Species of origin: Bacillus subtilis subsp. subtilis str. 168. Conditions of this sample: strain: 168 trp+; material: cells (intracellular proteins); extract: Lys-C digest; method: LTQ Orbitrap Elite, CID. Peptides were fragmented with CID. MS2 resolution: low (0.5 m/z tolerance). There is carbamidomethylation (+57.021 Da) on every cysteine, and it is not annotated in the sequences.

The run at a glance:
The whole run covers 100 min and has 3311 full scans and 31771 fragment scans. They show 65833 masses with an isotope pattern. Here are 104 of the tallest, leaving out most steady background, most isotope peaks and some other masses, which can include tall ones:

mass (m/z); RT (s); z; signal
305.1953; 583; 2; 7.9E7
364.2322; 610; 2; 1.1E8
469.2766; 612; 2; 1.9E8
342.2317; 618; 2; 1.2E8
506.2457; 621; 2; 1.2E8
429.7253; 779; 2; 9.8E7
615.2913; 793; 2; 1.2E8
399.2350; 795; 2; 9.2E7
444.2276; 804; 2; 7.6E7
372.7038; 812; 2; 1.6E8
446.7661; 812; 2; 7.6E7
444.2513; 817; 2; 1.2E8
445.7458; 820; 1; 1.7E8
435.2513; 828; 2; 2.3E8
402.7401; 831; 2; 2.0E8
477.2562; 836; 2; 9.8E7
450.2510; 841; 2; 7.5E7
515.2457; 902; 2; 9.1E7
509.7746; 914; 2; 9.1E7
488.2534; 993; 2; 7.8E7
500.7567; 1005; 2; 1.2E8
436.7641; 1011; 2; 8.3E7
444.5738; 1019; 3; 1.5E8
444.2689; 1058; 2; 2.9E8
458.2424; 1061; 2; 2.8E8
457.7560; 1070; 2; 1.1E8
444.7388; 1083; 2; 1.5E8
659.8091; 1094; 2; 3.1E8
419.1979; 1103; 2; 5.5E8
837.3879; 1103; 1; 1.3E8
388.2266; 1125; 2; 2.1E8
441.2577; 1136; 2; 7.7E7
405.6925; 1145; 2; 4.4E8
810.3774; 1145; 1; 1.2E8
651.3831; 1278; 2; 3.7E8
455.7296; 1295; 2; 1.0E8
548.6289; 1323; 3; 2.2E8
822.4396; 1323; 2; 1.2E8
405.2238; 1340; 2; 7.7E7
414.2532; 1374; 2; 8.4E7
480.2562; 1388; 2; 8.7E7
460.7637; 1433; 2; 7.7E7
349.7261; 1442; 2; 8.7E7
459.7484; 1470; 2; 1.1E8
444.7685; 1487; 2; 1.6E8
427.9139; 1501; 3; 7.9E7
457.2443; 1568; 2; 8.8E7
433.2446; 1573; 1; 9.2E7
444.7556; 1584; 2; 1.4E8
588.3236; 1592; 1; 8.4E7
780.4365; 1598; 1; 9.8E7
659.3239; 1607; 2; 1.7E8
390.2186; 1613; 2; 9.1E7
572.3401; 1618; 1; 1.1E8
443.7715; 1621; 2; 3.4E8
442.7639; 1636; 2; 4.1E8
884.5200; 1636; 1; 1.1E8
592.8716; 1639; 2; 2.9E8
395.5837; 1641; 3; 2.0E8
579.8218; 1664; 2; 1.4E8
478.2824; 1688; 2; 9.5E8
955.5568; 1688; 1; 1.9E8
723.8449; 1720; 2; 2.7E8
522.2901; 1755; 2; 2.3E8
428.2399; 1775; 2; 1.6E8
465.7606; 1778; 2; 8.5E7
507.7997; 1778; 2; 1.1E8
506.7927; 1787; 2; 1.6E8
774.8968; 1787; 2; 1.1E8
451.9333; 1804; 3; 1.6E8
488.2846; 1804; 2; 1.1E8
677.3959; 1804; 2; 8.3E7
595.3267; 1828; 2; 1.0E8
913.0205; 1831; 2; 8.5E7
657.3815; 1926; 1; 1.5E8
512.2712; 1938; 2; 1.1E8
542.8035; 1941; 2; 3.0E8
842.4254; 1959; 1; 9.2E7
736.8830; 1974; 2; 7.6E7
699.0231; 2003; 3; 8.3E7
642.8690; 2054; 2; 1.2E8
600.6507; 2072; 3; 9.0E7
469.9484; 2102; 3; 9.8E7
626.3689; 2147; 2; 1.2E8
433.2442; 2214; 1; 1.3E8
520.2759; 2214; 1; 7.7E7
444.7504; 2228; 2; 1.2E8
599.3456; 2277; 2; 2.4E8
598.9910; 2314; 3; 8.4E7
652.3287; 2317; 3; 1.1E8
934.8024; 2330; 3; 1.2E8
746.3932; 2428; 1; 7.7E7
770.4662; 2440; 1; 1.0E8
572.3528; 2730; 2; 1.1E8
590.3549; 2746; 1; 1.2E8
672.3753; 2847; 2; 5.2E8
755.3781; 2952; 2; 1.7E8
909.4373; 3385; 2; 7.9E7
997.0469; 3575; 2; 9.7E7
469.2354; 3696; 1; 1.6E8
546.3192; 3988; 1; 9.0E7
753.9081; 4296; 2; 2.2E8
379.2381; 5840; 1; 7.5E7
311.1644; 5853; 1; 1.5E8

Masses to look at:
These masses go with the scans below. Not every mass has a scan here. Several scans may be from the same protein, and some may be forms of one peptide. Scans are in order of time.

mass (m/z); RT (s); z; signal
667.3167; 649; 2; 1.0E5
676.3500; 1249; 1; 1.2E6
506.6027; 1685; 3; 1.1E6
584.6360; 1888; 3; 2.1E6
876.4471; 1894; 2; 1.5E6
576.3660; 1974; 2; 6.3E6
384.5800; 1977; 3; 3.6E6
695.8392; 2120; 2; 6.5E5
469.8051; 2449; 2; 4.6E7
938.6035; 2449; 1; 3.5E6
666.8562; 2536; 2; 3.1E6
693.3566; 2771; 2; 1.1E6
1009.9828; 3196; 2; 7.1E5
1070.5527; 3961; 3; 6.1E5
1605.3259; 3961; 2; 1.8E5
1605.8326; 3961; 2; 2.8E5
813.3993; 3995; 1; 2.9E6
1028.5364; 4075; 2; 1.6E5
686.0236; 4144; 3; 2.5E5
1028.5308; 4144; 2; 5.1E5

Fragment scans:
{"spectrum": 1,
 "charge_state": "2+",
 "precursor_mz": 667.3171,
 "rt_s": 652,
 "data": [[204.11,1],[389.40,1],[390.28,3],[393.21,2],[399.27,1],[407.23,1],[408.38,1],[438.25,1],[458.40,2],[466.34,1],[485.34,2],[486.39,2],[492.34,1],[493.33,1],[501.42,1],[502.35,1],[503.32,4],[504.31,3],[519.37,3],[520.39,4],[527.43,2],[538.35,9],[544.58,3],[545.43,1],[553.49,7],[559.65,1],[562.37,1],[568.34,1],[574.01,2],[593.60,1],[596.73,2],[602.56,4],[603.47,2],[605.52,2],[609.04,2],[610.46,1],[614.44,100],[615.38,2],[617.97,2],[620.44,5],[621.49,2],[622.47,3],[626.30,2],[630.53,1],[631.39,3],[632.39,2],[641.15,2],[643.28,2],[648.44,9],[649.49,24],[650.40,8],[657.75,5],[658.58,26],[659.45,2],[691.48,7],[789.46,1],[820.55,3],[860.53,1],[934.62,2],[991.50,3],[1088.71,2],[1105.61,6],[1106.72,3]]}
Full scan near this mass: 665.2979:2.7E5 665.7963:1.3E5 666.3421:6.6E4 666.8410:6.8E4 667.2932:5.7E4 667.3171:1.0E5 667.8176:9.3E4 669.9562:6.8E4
Assignment: unidentified

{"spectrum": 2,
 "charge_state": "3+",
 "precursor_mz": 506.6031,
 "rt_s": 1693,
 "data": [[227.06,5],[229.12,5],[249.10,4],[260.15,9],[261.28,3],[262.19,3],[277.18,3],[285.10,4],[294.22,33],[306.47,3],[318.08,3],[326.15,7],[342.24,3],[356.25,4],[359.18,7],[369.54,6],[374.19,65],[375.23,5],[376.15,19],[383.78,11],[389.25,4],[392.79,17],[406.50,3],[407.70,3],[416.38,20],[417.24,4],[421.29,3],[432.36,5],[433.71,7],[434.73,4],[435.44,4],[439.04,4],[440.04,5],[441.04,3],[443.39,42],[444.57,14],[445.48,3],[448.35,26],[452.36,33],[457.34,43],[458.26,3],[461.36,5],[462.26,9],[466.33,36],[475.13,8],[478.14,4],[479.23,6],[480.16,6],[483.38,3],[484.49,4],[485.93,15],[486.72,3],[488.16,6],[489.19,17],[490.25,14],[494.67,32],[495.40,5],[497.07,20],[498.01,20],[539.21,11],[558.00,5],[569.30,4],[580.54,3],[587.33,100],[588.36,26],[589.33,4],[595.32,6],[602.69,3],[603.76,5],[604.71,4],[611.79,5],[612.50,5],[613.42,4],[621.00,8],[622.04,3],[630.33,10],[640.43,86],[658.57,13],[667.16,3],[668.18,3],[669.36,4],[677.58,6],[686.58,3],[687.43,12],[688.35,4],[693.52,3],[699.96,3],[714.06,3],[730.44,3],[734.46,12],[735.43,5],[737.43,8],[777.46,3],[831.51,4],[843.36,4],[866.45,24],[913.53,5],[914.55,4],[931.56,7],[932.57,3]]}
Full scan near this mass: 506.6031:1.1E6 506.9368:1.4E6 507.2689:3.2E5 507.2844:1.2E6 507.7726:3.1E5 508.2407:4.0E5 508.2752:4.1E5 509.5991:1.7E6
Assignment: TTRVGDGPFPTELK, probability 0.99
Source protein: Adenylosuccinate synthetase (purA, P29726)
Ions assigned: [(260.15, "y2+"), (294.22, "y5++"), (359.18, "b3+"), (383.78, "b8-H2O++"), (389.25, "y3+"), (392.79, "b8++"), (416.38, "y7++"), (457.34, "b9-H2O++"), (466.33, "b9++"), (587.33, "y5+"), (588.36, "y5+ M+1"), (621.00, "b12-H2O++"), (630.33, "b6+"), (658.57, "y12++"), (687.43, "b7+"), (688.35, "b7+ M+1"), (734.46, "y6+"), (735.43, "y6+ M+1"), (831.51, "y7+"), (931.56, "b9+"), (932.57, "b9+ M+1")]

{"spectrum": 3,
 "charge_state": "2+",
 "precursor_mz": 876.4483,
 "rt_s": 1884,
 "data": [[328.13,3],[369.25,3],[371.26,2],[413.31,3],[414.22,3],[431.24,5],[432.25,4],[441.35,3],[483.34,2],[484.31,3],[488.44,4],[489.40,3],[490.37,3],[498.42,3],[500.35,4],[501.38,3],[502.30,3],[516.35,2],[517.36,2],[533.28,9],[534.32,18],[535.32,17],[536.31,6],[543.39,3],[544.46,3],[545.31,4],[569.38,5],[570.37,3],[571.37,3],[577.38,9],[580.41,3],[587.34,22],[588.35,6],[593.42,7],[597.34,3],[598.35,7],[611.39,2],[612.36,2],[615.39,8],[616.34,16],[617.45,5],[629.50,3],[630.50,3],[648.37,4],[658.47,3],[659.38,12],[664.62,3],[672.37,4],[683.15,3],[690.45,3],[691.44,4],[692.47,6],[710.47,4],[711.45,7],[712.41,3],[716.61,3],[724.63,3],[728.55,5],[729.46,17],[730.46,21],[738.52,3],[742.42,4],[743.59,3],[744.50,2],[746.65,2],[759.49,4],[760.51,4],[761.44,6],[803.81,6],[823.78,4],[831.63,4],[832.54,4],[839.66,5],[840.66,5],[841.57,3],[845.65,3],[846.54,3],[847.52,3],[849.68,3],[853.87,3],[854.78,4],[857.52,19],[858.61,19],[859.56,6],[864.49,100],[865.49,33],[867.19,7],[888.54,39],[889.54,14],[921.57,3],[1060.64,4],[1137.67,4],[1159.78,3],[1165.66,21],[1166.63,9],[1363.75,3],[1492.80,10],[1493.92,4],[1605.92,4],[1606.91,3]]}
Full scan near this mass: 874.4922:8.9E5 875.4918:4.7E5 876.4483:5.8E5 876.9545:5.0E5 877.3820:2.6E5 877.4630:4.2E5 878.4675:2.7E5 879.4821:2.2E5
Against scan 2, the neutral mass is about 234.09 Da heavier. Shared peaks include that scan's y5+, y7+ and y12++. Shifted by that mass: that scan's b3+ to 593.42 (b5+ here), b6+ to 864.49 (b8+ here), b7+ to 921.57 (b9+ here), b9+ to 1165.66 (b11+ here).
Assignment: AYTTRVGDGPFPTELK, probability 0.99
Source protein: Adenylosuccinate synthetase (purA, P29726)
Ions assigned: [(490.37, "y4+"), (569.38, "y5-H2O+"), (580.41, "y11++"), (587.34, "y5+"), (588.35, "y5+ M+1"), (593.42, "b5+"), (658.47, "y12++"), (692.47, "b6+"), (759.49, "y14++"), (831.63, "y7+"), (846.54, "b8-H2O+"), (864.49, "b8+"), (865.49, "b8+ M+1"), (888.54, "y8+"), (889.54, "y8+ M+1"), (921.57, "b9+"), (1060.64, "y10+"), (1137.67, "a11+"), (1159.78, "y11+"), (1165.66, "b11+"), (1166.63, "b11+ M+1"), (1363.75, "b13+"), (1492.80, "b14+"), (1493.92, "b14+ M+1"), (1605.92, "b15+"), (1606.91, "b15+ M+1")]

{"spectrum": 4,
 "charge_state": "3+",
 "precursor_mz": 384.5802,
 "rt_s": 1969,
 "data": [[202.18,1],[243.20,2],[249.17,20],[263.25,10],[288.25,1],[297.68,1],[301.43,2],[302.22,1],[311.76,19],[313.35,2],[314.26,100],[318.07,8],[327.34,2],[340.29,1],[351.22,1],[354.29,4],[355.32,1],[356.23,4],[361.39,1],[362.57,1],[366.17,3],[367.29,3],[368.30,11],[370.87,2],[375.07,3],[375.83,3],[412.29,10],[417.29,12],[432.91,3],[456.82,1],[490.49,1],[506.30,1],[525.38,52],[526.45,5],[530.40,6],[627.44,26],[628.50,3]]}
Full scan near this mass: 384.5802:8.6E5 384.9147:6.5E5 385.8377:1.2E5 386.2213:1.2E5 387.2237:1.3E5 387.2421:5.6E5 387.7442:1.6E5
Assignment: GRVVIPIELR, probability 0.99
Source protein: Transition state regulatory protein AbrB (abrB, P08874)
Ions assigned: [(263.25, "b5++"), (311.76, "b6++"), (313.35, "b3+"), (314.26, "y5++"), (368.30, "b7++"), (412.29, "b4+"), (417.29, "y3+"), (432.91, "b8++"), (525.38, "b5+"), (526.45, "b5+ M+1"), (530.40, "y4+"), (627.44, "y5+"), (628.50, "y5+ M+1")]

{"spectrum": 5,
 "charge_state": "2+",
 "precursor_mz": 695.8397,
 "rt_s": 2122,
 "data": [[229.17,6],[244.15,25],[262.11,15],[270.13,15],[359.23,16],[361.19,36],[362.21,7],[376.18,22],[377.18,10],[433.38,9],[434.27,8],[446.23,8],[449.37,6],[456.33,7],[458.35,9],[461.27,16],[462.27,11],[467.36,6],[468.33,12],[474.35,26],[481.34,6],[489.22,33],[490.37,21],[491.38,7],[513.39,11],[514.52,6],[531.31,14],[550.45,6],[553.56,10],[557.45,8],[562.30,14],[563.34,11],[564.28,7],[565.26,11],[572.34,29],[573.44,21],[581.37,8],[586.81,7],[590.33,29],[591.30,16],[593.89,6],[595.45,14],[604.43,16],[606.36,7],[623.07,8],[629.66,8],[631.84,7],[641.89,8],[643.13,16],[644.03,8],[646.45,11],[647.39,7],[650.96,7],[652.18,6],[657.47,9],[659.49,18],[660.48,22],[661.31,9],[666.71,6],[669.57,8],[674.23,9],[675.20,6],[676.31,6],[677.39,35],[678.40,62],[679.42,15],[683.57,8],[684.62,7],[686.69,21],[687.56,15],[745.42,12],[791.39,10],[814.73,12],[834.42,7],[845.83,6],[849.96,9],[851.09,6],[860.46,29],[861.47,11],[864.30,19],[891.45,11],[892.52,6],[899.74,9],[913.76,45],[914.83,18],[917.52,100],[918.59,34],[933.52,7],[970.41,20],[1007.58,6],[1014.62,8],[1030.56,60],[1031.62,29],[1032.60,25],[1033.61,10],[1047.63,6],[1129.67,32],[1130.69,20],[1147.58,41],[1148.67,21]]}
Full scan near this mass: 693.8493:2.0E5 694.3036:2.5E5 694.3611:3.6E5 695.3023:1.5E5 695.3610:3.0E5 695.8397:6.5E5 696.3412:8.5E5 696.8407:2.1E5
Assignment: TCVIGN[+0.9840]GMVVDPK, probability 0.99
Source protein: Adenylosuccinate synthetase (purA, P29726)
Ions assigned: [(244.15, "b2-H2O+ or y2+"), (262.11, "b2+"), (359.23, "y3+"), (361.19, "b3+"), (362.21, "b3+ M+1"), (446.23, "a4+"), (456.33, "b4-H2O+"), (458.35, "y4+"), (474.35, "b4+"), (513.39, "b5-H2O+"), (531.31, "b5+"), (557.45, "y5+"), (646.45, "b6+"), (745.42, "y7+"), (834.42, "b8+"), (860.46, "y8+"), (861.47, "y8+ M+1"), (917.52, "y9+"), (918.59, "y9+ M+1"), (933.52, "b9+"), (1014.62, "b10-H2O+"), (1030.56, "y10+"), (1031.62, "y10+ M+1"), (1129.67, "y11+"), (1130.69, "y11+ M+1"), (1147.58, "b11+"), (1148.67, "b11+ M+1")]

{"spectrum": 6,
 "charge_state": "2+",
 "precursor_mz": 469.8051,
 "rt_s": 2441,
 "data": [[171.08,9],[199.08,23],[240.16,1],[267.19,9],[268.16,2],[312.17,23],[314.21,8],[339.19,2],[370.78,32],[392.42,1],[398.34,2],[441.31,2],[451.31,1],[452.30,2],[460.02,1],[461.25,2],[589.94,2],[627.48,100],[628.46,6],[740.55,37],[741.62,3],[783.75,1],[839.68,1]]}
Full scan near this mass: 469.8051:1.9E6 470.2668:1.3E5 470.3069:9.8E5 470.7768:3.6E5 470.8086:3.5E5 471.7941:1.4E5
Relative to scan 4, this peptide measures about 213.12 Da lighter. Recurring here: that scan's y5+ and y5++. Moved by the same mass: scan 4's b4+ to 199.08 (b2+ here), b5+ to 312.17 (b3+ here).
Assignment: VVIPIELR, probability 0.90
Source protein: Transition state regulatory protein AbrB (abrB, P08874)
Ions assigned: [(171.08, "a2+"), (199.08, "b2+"), (312.17, "b3+"), (314.21, "y5++"), (370.78, "y6++"), (627.48, "y5+"), (628.46, "y5+ M+1"), (740.55, "y6+"), (741.62, "y6+ M+1")]

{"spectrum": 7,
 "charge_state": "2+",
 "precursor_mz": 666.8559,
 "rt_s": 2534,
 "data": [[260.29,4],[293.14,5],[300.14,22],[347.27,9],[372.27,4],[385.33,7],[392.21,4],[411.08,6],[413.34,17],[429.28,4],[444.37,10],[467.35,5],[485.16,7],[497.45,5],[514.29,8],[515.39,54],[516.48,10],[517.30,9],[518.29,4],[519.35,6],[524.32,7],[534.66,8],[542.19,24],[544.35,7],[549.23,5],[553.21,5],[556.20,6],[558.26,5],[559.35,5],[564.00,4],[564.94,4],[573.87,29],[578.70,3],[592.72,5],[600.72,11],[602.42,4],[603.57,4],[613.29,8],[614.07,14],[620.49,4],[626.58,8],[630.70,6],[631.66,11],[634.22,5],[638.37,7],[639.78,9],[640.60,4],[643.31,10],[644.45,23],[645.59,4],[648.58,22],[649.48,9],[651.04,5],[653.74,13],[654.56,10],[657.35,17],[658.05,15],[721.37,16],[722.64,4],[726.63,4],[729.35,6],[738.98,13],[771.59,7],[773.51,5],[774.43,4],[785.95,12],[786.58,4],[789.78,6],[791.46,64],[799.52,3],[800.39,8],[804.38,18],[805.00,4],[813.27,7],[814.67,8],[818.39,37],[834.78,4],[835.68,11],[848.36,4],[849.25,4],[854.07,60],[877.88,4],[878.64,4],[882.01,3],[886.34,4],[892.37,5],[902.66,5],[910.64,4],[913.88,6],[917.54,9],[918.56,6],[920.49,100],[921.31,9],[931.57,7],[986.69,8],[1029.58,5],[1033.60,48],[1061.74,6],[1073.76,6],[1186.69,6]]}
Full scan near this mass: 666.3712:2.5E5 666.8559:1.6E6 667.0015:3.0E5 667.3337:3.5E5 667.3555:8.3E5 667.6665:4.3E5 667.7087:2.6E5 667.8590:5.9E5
Assignment: GEIIEEFPASLK, probability 0.99
Source protein: Adenylosuccinate synthetase (purA, P29726)
Ions assigned: [(260.29, "y2+"), (300.14, "b3+"), (347.27, "y3+"), (385.33, "a4+"), (413.34, "b4+"), (514.29, "a5+"), (515.39, "y5+"), (516.48, "y5+ M+1"), (524.32, "b5-H2O+"), (542.19, "b5+"), (573.87, "y10++"), (643.31, "a6+"), (644.45, "y6-H2O+"), (645.59, "y6-H2O+ M+1"), (658.05, "precursor-H2O++"), (773.51, "y7-H2O+"), (791.46, "y7+"), (800.39, "b7-H2O+"), (818.39, "b7+"), (920.49, "y8+"), (921.31, "y8+ M+1"), (1033.60, "y9+"), (1186.69, "b11+")]

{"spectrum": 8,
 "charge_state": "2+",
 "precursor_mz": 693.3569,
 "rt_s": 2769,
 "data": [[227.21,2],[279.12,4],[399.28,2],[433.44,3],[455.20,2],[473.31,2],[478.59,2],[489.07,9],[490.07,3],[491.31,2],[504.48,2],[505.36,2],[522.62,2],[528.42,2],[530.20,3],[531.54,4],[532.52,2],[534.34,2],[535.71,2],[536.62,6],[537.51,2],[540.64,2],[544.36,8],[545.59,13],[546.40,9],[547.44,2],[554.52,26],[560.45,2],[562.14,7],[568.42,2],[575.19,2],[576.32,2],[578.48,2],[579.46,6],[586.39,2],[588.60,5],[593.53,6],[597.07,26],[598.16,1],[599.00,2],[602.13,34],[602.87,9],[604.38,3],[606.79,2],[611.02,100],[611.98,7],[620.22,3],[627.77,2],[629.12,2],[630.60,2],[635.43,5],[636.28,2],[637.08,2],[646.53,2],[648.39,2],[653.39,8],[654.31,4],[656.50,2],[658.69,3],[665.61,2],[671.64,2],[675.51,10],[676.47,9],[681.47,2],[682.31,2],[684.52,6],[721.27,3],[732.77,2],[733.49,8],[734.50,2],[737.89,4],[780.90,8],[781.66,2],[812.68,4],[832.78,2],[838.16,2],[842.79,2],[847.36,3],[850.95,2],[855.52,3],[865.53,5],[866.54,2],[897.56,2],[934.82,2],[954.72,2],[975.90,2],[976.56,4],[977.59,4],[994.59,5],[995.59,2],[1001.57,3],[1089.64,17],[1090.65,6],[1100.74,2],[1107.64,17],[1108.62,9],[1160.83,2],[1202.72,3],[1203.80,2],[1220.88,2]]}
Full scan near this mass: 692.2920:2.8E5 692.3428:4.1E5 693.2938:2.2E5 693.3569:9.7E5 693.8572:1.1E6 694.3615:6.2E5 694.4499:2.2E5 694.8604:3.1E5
Assignment: ERVGPNPDELLF, probability 0.99
Source protein: Glyoxal reductase (yvgN, O32210)
Ions assigned: [(279.12, "y2+"), (545.59, "b10-H2O++"), (554.52, "b10++"), (602.13, "b11-H2O++"), (611.02, "b11++"), (635.43, "b6-H2O+"), (653.39, "b6+"), (654.31, "b6+ M+1"), (733.49, "y6+"), (734.50, "y6+ M+1"), (865.53, "b8+"), (866.54, "b8+ M+1"), (976.56, "b9-H2O+"), (994.59, "b9+"), (995.59, "b9+ M+1"), (1001.57, "y9+"), (1089.64, "b10-H2O+"), (1107.64, "b10+"), (1108.62, "b10+ M+1"), (1202.72, "b11-H2O+")]

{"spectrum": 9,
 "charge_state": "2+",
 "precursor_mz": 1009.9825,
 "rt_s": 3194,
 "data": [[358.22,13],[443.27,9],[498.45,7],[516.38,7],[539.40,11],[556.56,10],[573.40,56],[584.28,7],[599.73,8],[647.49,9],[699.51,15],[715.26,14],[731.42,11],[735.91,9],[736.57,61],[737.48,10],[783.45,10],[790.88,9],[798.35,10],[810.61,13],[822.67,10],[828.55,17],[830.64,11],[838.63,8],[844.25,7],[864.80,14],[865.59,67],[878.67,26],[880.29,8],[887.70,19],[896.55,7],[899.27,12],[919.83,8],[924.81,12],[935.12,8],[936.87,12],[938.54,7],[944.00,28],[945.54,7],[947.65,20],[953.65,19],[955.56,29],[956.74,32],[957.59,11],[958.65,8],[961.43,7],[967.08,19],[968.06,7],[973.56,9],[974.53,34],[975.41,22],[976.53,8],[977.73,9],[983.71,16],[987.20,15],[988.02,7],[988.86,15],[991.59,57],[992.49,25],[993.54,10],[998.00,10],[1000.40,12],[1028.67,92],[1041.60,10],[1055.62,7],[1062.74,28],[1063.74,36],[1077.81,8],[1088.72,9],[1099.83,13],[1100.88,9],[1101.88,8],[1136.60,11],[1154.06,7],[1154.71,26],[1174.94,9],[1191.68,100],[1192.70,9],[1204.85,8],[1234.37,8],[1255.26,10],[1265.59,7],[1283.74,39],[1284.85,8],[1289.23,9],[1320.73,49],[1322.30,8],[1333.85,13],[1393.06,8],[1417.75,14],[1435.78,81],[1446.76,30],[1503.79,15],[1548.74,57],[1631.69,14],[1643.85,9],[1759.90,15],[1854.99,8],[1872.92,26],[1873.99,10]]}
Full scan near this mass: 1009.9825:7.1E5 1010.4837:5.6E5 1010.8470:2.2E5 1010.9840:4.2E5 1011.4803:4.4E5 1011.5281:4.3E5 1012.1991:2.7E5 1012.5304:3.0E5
Assignment: LEDILDEYYEYGQQIK, probability 0.99
Source protein: Adenylosuccinate synthetase (purA, P29726)
Ions assigned: [(358.22, "b3+"), (498.45, "y4-H2O+"), (516.38, "y4+"), (573.40, "y5+"), (699.51, "b6+"), (736.57, "y6+"), (737.48, "y6+ M+1"), (828.55, "b7+"), (865.59, "y7+"), (953.65, "y15++"), (973.56, "b8-H2O+"), (991.59, "b8+"), (992.49, "b8+ M+1"), (1028.67, "y8+"), (1136.60, "b9-H2O+"), (1154.71, "b9+"), (1191.68, "y9+"), (1192.70, "y9+ M+1"), (1265.59, "b10-H2O+"), (1283.74, "b10+"), (1284.85, "b10+ M+1"), (1320.73, "y10+"), (1417.75, "y11-H2O+"), (1435.78, "y11+"), (1446.76, "b11+"), (1503.79, "b12+"), (1548.74, "y12+"), (1631.69, "b13+"), (1759.90, "b14+"), (1854.99, "b15-H2O+"), (1872.92, "b15+"), (1873.99, "b15+ M+1")]

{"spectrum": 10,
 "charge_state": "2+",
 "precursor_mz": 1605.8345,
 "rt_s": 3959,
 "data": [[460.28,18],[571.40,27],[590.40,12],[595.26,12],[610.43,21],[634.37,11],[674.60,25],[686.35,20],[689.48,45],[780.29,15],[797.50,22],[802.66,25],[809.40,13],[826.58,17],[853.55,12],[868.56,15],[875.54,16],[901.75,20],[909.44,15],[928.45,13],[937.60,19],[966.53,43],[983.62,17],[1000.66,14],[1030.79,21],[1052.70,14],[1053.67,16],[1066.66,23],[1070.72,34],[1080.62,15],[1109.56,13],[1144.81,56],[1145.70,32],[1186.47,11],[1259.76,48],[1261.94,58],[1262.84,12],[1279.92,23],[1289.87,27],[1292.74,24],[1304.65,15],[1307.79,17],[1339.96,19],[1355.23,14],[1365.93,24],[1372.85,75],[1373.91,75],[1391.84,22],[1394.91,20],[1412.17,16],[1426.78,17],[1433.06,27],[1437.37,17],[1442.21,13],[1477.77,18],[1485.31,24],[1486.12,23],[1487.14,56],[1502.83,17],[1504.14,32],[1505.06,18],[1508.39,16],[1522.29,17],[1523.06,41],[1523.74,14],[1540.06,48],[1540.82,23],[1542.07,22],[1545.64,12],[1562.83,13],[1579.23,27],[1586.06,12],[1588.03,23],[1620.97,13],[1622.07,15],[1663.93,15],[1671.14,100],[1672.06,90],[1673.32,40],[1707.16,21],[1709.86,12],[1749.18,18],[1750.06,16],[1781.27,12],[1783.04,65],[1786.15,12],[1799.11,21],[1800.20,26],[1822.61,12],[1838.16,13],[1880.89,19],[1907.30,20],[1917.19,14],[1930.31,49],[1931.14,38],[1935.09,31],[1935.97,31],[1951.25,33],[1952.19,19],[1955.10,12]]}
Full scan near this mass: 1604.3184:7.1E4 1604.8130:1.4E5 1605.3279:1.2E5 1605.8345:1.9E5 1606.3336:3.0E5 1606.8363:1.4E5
Assignment: GQGIQLEAWSPLMQGQLLDNEVLTQIAEK as its M+1 isotope, probability 0.90
Source protein: Glyoxal reductase (yvgN, O32210)
Ions assigned: [(460.28, "y4+"), (571.40, "y5-NH3+"), (689.48, "y6+"), (797.50, "b8+"), (802.66, "y7+"), (901.75, "y8+"), (966.53, "b9-NH3+"), (983.62, "b9+"), (1030.79, "y9+"), (1052.70, "b10-H2O+"), (1053.67, "b10-NH3+"), (1070.72, "b10+"), (1144.81, "y10+"), (1145.70, "y10+ M+1"), (1259.76, "y11+"), (1372.85, "y12+"), (1373.91, "y12+ M+1"), (1394.91, "b13-NH3+"), (1540.06, "b14+"), (1671.14, "y15+"), (1672.06, "y15+ M+1"), (1707.16, "b16-H2O+"), (1799.11, "y16+"), (1800.20, "y16+ M+1"), (1838.16, "b17+"), (1930.31, "y17+"), (1931.14, "y17+ M+1"), (1951.25, "b18+"), (1952.19, "b18+ M+1")]

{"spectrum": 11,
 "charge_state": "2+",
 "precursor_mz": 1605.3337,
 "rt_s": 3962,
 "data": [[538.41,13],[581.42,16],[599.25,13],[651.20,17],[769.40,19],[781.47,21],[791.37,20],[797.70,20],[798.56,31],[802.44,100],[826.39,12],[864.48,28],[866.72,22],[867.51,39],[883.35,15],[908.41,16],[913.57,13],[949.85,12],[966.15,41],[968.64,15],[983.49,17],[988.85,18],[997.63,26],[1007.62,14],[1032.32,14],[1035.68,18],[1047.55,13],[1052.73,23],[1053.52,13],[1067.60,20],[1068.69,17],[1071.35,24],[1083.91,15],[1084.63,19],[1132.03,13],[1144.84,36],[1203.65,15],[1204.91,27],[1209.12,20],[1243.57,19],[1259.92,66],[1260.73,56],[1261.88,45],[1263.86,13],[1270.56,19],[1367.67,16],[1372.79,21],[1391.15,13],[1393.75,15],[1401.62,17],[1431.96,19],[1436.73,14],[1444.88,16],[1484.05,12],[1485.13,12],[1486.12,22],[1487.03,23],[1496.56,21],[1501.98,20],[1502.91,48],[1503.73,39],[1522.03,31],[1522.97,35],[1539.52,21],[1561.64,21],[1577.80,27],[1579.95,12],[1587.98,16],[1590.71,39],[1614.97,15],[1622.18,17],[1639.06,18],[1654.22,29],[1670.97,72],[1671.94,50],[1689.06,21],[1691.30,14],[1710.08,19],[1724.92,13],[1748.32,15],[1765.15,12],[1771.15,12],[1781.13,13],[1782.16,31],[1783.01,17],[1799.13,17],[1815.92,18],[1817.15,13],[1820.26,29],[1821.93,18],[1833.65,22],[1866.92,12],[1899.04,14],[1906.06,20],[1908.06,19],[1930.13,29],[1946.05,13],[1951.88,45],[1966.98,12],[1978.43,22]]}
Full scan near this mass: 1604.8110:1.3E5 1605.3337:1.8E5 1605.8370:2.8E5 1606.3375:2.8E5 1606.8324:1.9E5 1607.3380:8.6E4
Assignment: GQGIQLEAWSPLMQGQLLDNEVLTQIAEK, probability 0.90
Source protein: Glyoxal reductase (yvgN, O32210)
Ions assigned: [(797.70, "b8+"), (802.44, "y7+"), (983.49, "b9+"), (1052.73, "b10-H2O+"), (1144.84, "y10+"), (1259.92, "y11+"), (1260.73, "y11+ M+1"), (1263.86, "b12-NH3+"), (1372.79, "y12+"), (1393.75, "b13-H2O+"), (1486.12, "y13+"), (1487.03, "y13+ M+1"), (1579.95, "b15-NH3+"), (1670.97, "y15+"), (1671.94, "y15+ M+1"), (1724.92, "b16+"), (1799.13, "y16+"), (1930.13, "y17+")]

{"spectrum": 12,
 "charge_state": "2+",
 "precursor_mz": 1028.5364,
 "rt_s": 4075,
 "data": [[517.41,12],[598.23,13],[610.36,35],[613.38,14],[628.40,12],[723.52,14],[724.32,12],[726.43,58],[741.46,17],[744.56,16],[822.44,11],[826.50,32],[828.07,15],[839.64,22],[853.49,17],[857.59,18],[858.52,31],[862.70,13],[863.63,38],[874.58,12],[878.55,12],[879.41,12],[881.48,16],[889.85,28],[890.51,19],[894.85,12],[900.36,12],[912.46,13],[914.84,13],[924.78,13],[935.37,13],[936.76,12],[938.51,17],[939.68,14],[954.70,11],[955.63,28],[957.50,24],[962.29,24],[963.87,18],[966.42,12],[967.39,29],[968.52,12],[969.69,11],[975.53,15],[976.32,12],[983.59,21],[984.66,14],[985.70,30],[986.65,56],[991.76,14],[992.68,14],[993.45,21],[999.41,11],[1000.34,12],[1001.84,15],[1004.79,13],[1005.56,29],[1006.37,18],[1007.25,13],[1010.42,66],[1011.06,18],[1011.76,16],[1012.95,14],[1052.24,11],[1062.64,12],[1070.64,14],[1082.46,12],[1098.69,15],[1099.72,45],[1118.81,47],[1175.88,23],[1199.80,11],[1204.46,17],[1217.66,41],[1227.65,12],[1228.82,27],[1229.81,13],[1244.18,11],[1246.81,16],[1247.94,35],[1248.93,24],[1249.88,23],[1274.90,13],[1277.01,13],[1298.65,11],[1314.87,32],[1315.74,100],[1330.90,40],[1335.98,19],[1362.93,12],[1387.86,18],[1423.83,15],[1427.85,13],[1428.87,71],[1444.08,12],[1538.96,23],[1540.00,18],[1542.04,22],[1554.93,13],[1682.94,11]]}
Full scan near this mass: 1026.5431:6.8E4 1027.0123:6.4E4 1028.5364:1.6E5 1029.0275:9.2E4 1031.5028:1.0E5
Assignment: EGAEQIISEIQ[+0.9840]NQLQNLK, probability 0.40; else EGAEQIISEIQNQ[+0.9840]LQNLK, probability 0.35; else EGAEQIISEIQNQLQ[+0.9840]NLK, probability 0.15; else EGAEQIISEIQN[+0.9840]QLQNLK, probability 0.05
Positional isomers that this scan does not fully resolve.
Source protein: Transition state regulatory protein AbrB (abrB, P08874)
Ions assigned (top candidate): [(610.36, "b6-H2O+"), (628.40, "b6+"), (723.52, "b7-H2O+"), (741.46, "b7+"), (857.59, "y7+"), (957.50, "b9+"), (986.65, "y8+"), (1070.64, "b10+"), (1099.72, "y9+"), (1228.82, "y10+"), (1229.81, "y10+ M+1"), (1315.74, "y11+"), (1423.83, "b13-H2O+"), (1428.87, "y12+"), (1542.04, "y13+"), (1554.93, "b14+"), (1682.94, "b15+")]

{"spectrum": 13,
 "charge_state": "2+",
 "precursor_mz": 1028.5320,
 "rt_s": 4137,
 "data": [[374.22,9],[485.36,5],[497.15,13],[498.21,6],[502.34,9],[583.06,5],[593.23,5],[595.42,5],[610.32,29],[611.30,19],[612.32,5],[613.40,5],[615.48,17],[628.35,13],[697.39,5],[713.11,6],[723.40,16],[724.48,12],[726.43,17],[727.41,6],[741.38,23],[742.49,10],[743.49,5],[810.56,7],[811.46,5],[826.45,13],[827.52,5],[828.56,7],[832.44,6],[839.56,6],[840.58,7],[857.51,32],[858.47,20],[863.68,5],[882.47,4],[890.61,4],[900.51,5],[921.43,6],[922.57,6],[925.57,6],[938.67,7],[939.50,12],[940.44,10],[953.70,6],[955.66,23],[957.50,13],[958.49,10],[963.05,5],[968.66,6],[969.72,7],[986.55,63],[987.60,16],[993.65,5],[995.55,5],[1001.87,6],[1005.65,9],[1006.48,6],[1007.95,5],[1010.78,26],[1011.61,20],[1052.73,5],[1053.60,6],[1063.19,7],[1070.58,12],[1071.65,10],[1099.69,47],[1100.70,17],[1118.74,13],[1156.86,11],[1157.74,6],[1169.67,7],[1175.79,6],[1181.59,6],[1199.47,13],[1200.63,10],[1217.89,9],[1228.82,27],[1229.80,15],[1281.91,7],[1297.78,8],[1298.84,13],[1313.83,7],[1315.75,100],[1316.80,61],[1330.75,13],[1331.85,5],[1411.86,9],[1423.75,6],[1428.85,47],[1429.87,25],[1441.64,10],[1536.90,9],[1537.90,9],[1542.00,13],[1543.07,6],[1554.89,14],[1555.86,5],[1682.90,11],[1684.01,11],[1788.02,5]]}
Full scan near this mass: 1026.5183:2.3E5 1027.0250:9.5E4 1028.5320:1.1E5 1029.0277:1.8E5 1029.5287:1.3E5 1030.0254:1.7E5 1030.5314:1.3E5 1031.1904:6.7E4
Assignment: EGAEQIISEIQ[+0.9840]NQLQNLK, probability 0.95
Source protein: Transition state regulatory protein AbrB (abrB, P08874)
Ions assigned: [(374.22, "y3+"), (485.36, "y4-NH3+"), (502.34, "y4+"), (610.32, "b6-H2O+"), (615.48, "y5+"), (628.35, "b6+"), (723.40, "b7-H2O+"), (726.43, "y6-NH3+"), (727.41, "y6-NH3+ M+1"), (741.38, "b7+"), (742.49, "b7+ M+1"), (743.49, "y6+"), (810.56, "b8-H2O+"), (828.56, "b8+"), (839.56, "y7-H2O+"), (840.58, "y7-NH3+"), (857.51, "y7+"), (858.47, "y7+ M+1"), (939.50, "b9-H2O+"), (957.50, "b9+"), (958.49, "b9+ M+1"), (968.66, "y8-H2O+"), (986.55, "y8+"), (987.60, "y8+ M+1"), (1052.73, "b10-H2O+"), (1053.60, "b10-NH3+"), (1070.58, "b10+"), (1071.65, "b10+ M+1"), (1099.69, "y9+"), (1100.70, "y9+ M+1"), (1181.59, "b11-H2O+"), (1228.82, "y10+"), (1229.80, "y10+ M+1"), (1297.78, "y11-H2O+"), (1313.83, "b12+"), (1315.75, "y11+"), (1316.80, "y11+ M+1"), (1411.86, "y12-NH3+"), (1423.75, "b13-H2O+"), (1428.85, "y12+"), (1429.87, "y12+ M+1"), (1441.64, "b13+"), (1536.90, "b14-H2O+"), (1537.90, "b14-H2O+ M+1"), (1542.00, "y13+"), (1543.07, "y13+ M+1"), (1554.89, "b14+"), (1555.86, "b14+ M+1"), (1682.90, "b15+"), (1684.01, "b15+ M+1")]

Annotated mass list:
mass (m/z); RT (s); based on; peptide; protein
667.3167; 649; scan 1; unlabelled; -
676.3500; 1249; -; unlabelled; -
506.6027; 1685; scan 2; TTRVGDGPFPTELK; purA
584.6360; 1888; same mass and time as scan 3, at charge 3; AYTTRVGDGPFPTELK; purA
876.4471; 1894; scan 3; AYTTRVGDGPFPTELK; purA
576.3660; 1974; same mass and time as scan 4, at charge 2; GRVVIPIELR; abrB
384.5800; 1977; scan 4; GRVVIPIELR; abrB
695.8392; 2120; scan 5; TCVIGN[+0.9840]GMVVDPK; purA
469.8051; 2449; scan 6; VVIPIELR; abrB
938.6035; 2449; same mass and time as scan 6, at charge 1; VVIPIELR; abrB
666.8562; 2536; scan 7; GEIIEEFPASLK; purA
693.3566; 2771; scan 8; ERVGPNPDELLF; yvgN
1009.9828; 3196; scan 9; LEDILDEYYEYGQQIK; purA
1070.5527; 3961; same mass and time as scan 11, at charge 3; GQGIQLEAWSPLMQGQLLDNEVLTQIAEK; yvgN
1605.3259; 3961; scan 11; GQGIQLEAWSPLMQGQLLDNEVLTQIAEK; yvgN
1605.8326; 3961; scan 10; GQGIQLEAWSPLMQGQLLDNEVLTQIAEK as its M+1 isotope; yvgN
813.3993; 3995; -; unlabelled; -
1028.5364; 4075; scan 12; EGAEQIISEIQ[+0.9840]NQLQNLK (site uncertain); abrB
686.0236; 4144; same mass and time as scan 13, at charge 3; EGAEQIISEIQ[+0.9840]NQLQNLK; abrB
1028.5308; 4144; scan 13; EGAEQIISEIQ[+0.9840]NQLQNLK; abrB

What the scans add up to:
- Scans 2, 3, 5, 7 and 9: 5 peptides of Adenylosuccinate synthetase (purA, P29726). These scans cover residues 65-77, 182-197, 267-282 and 350-361 of its 430 residues.
- Scans 4, 6, 12 and 13: 3 peptides of Transition state regulatory protein AbrB (abrB, P08874). These scans cover residues 16-25 and 79-96 of its 96 residues.
- Scans 8, 10 and 11: 2 peptides of Glyoxal reductase (yvgN, O32210). These scans cover residues 181-209 and 265-276 of its 276 residues.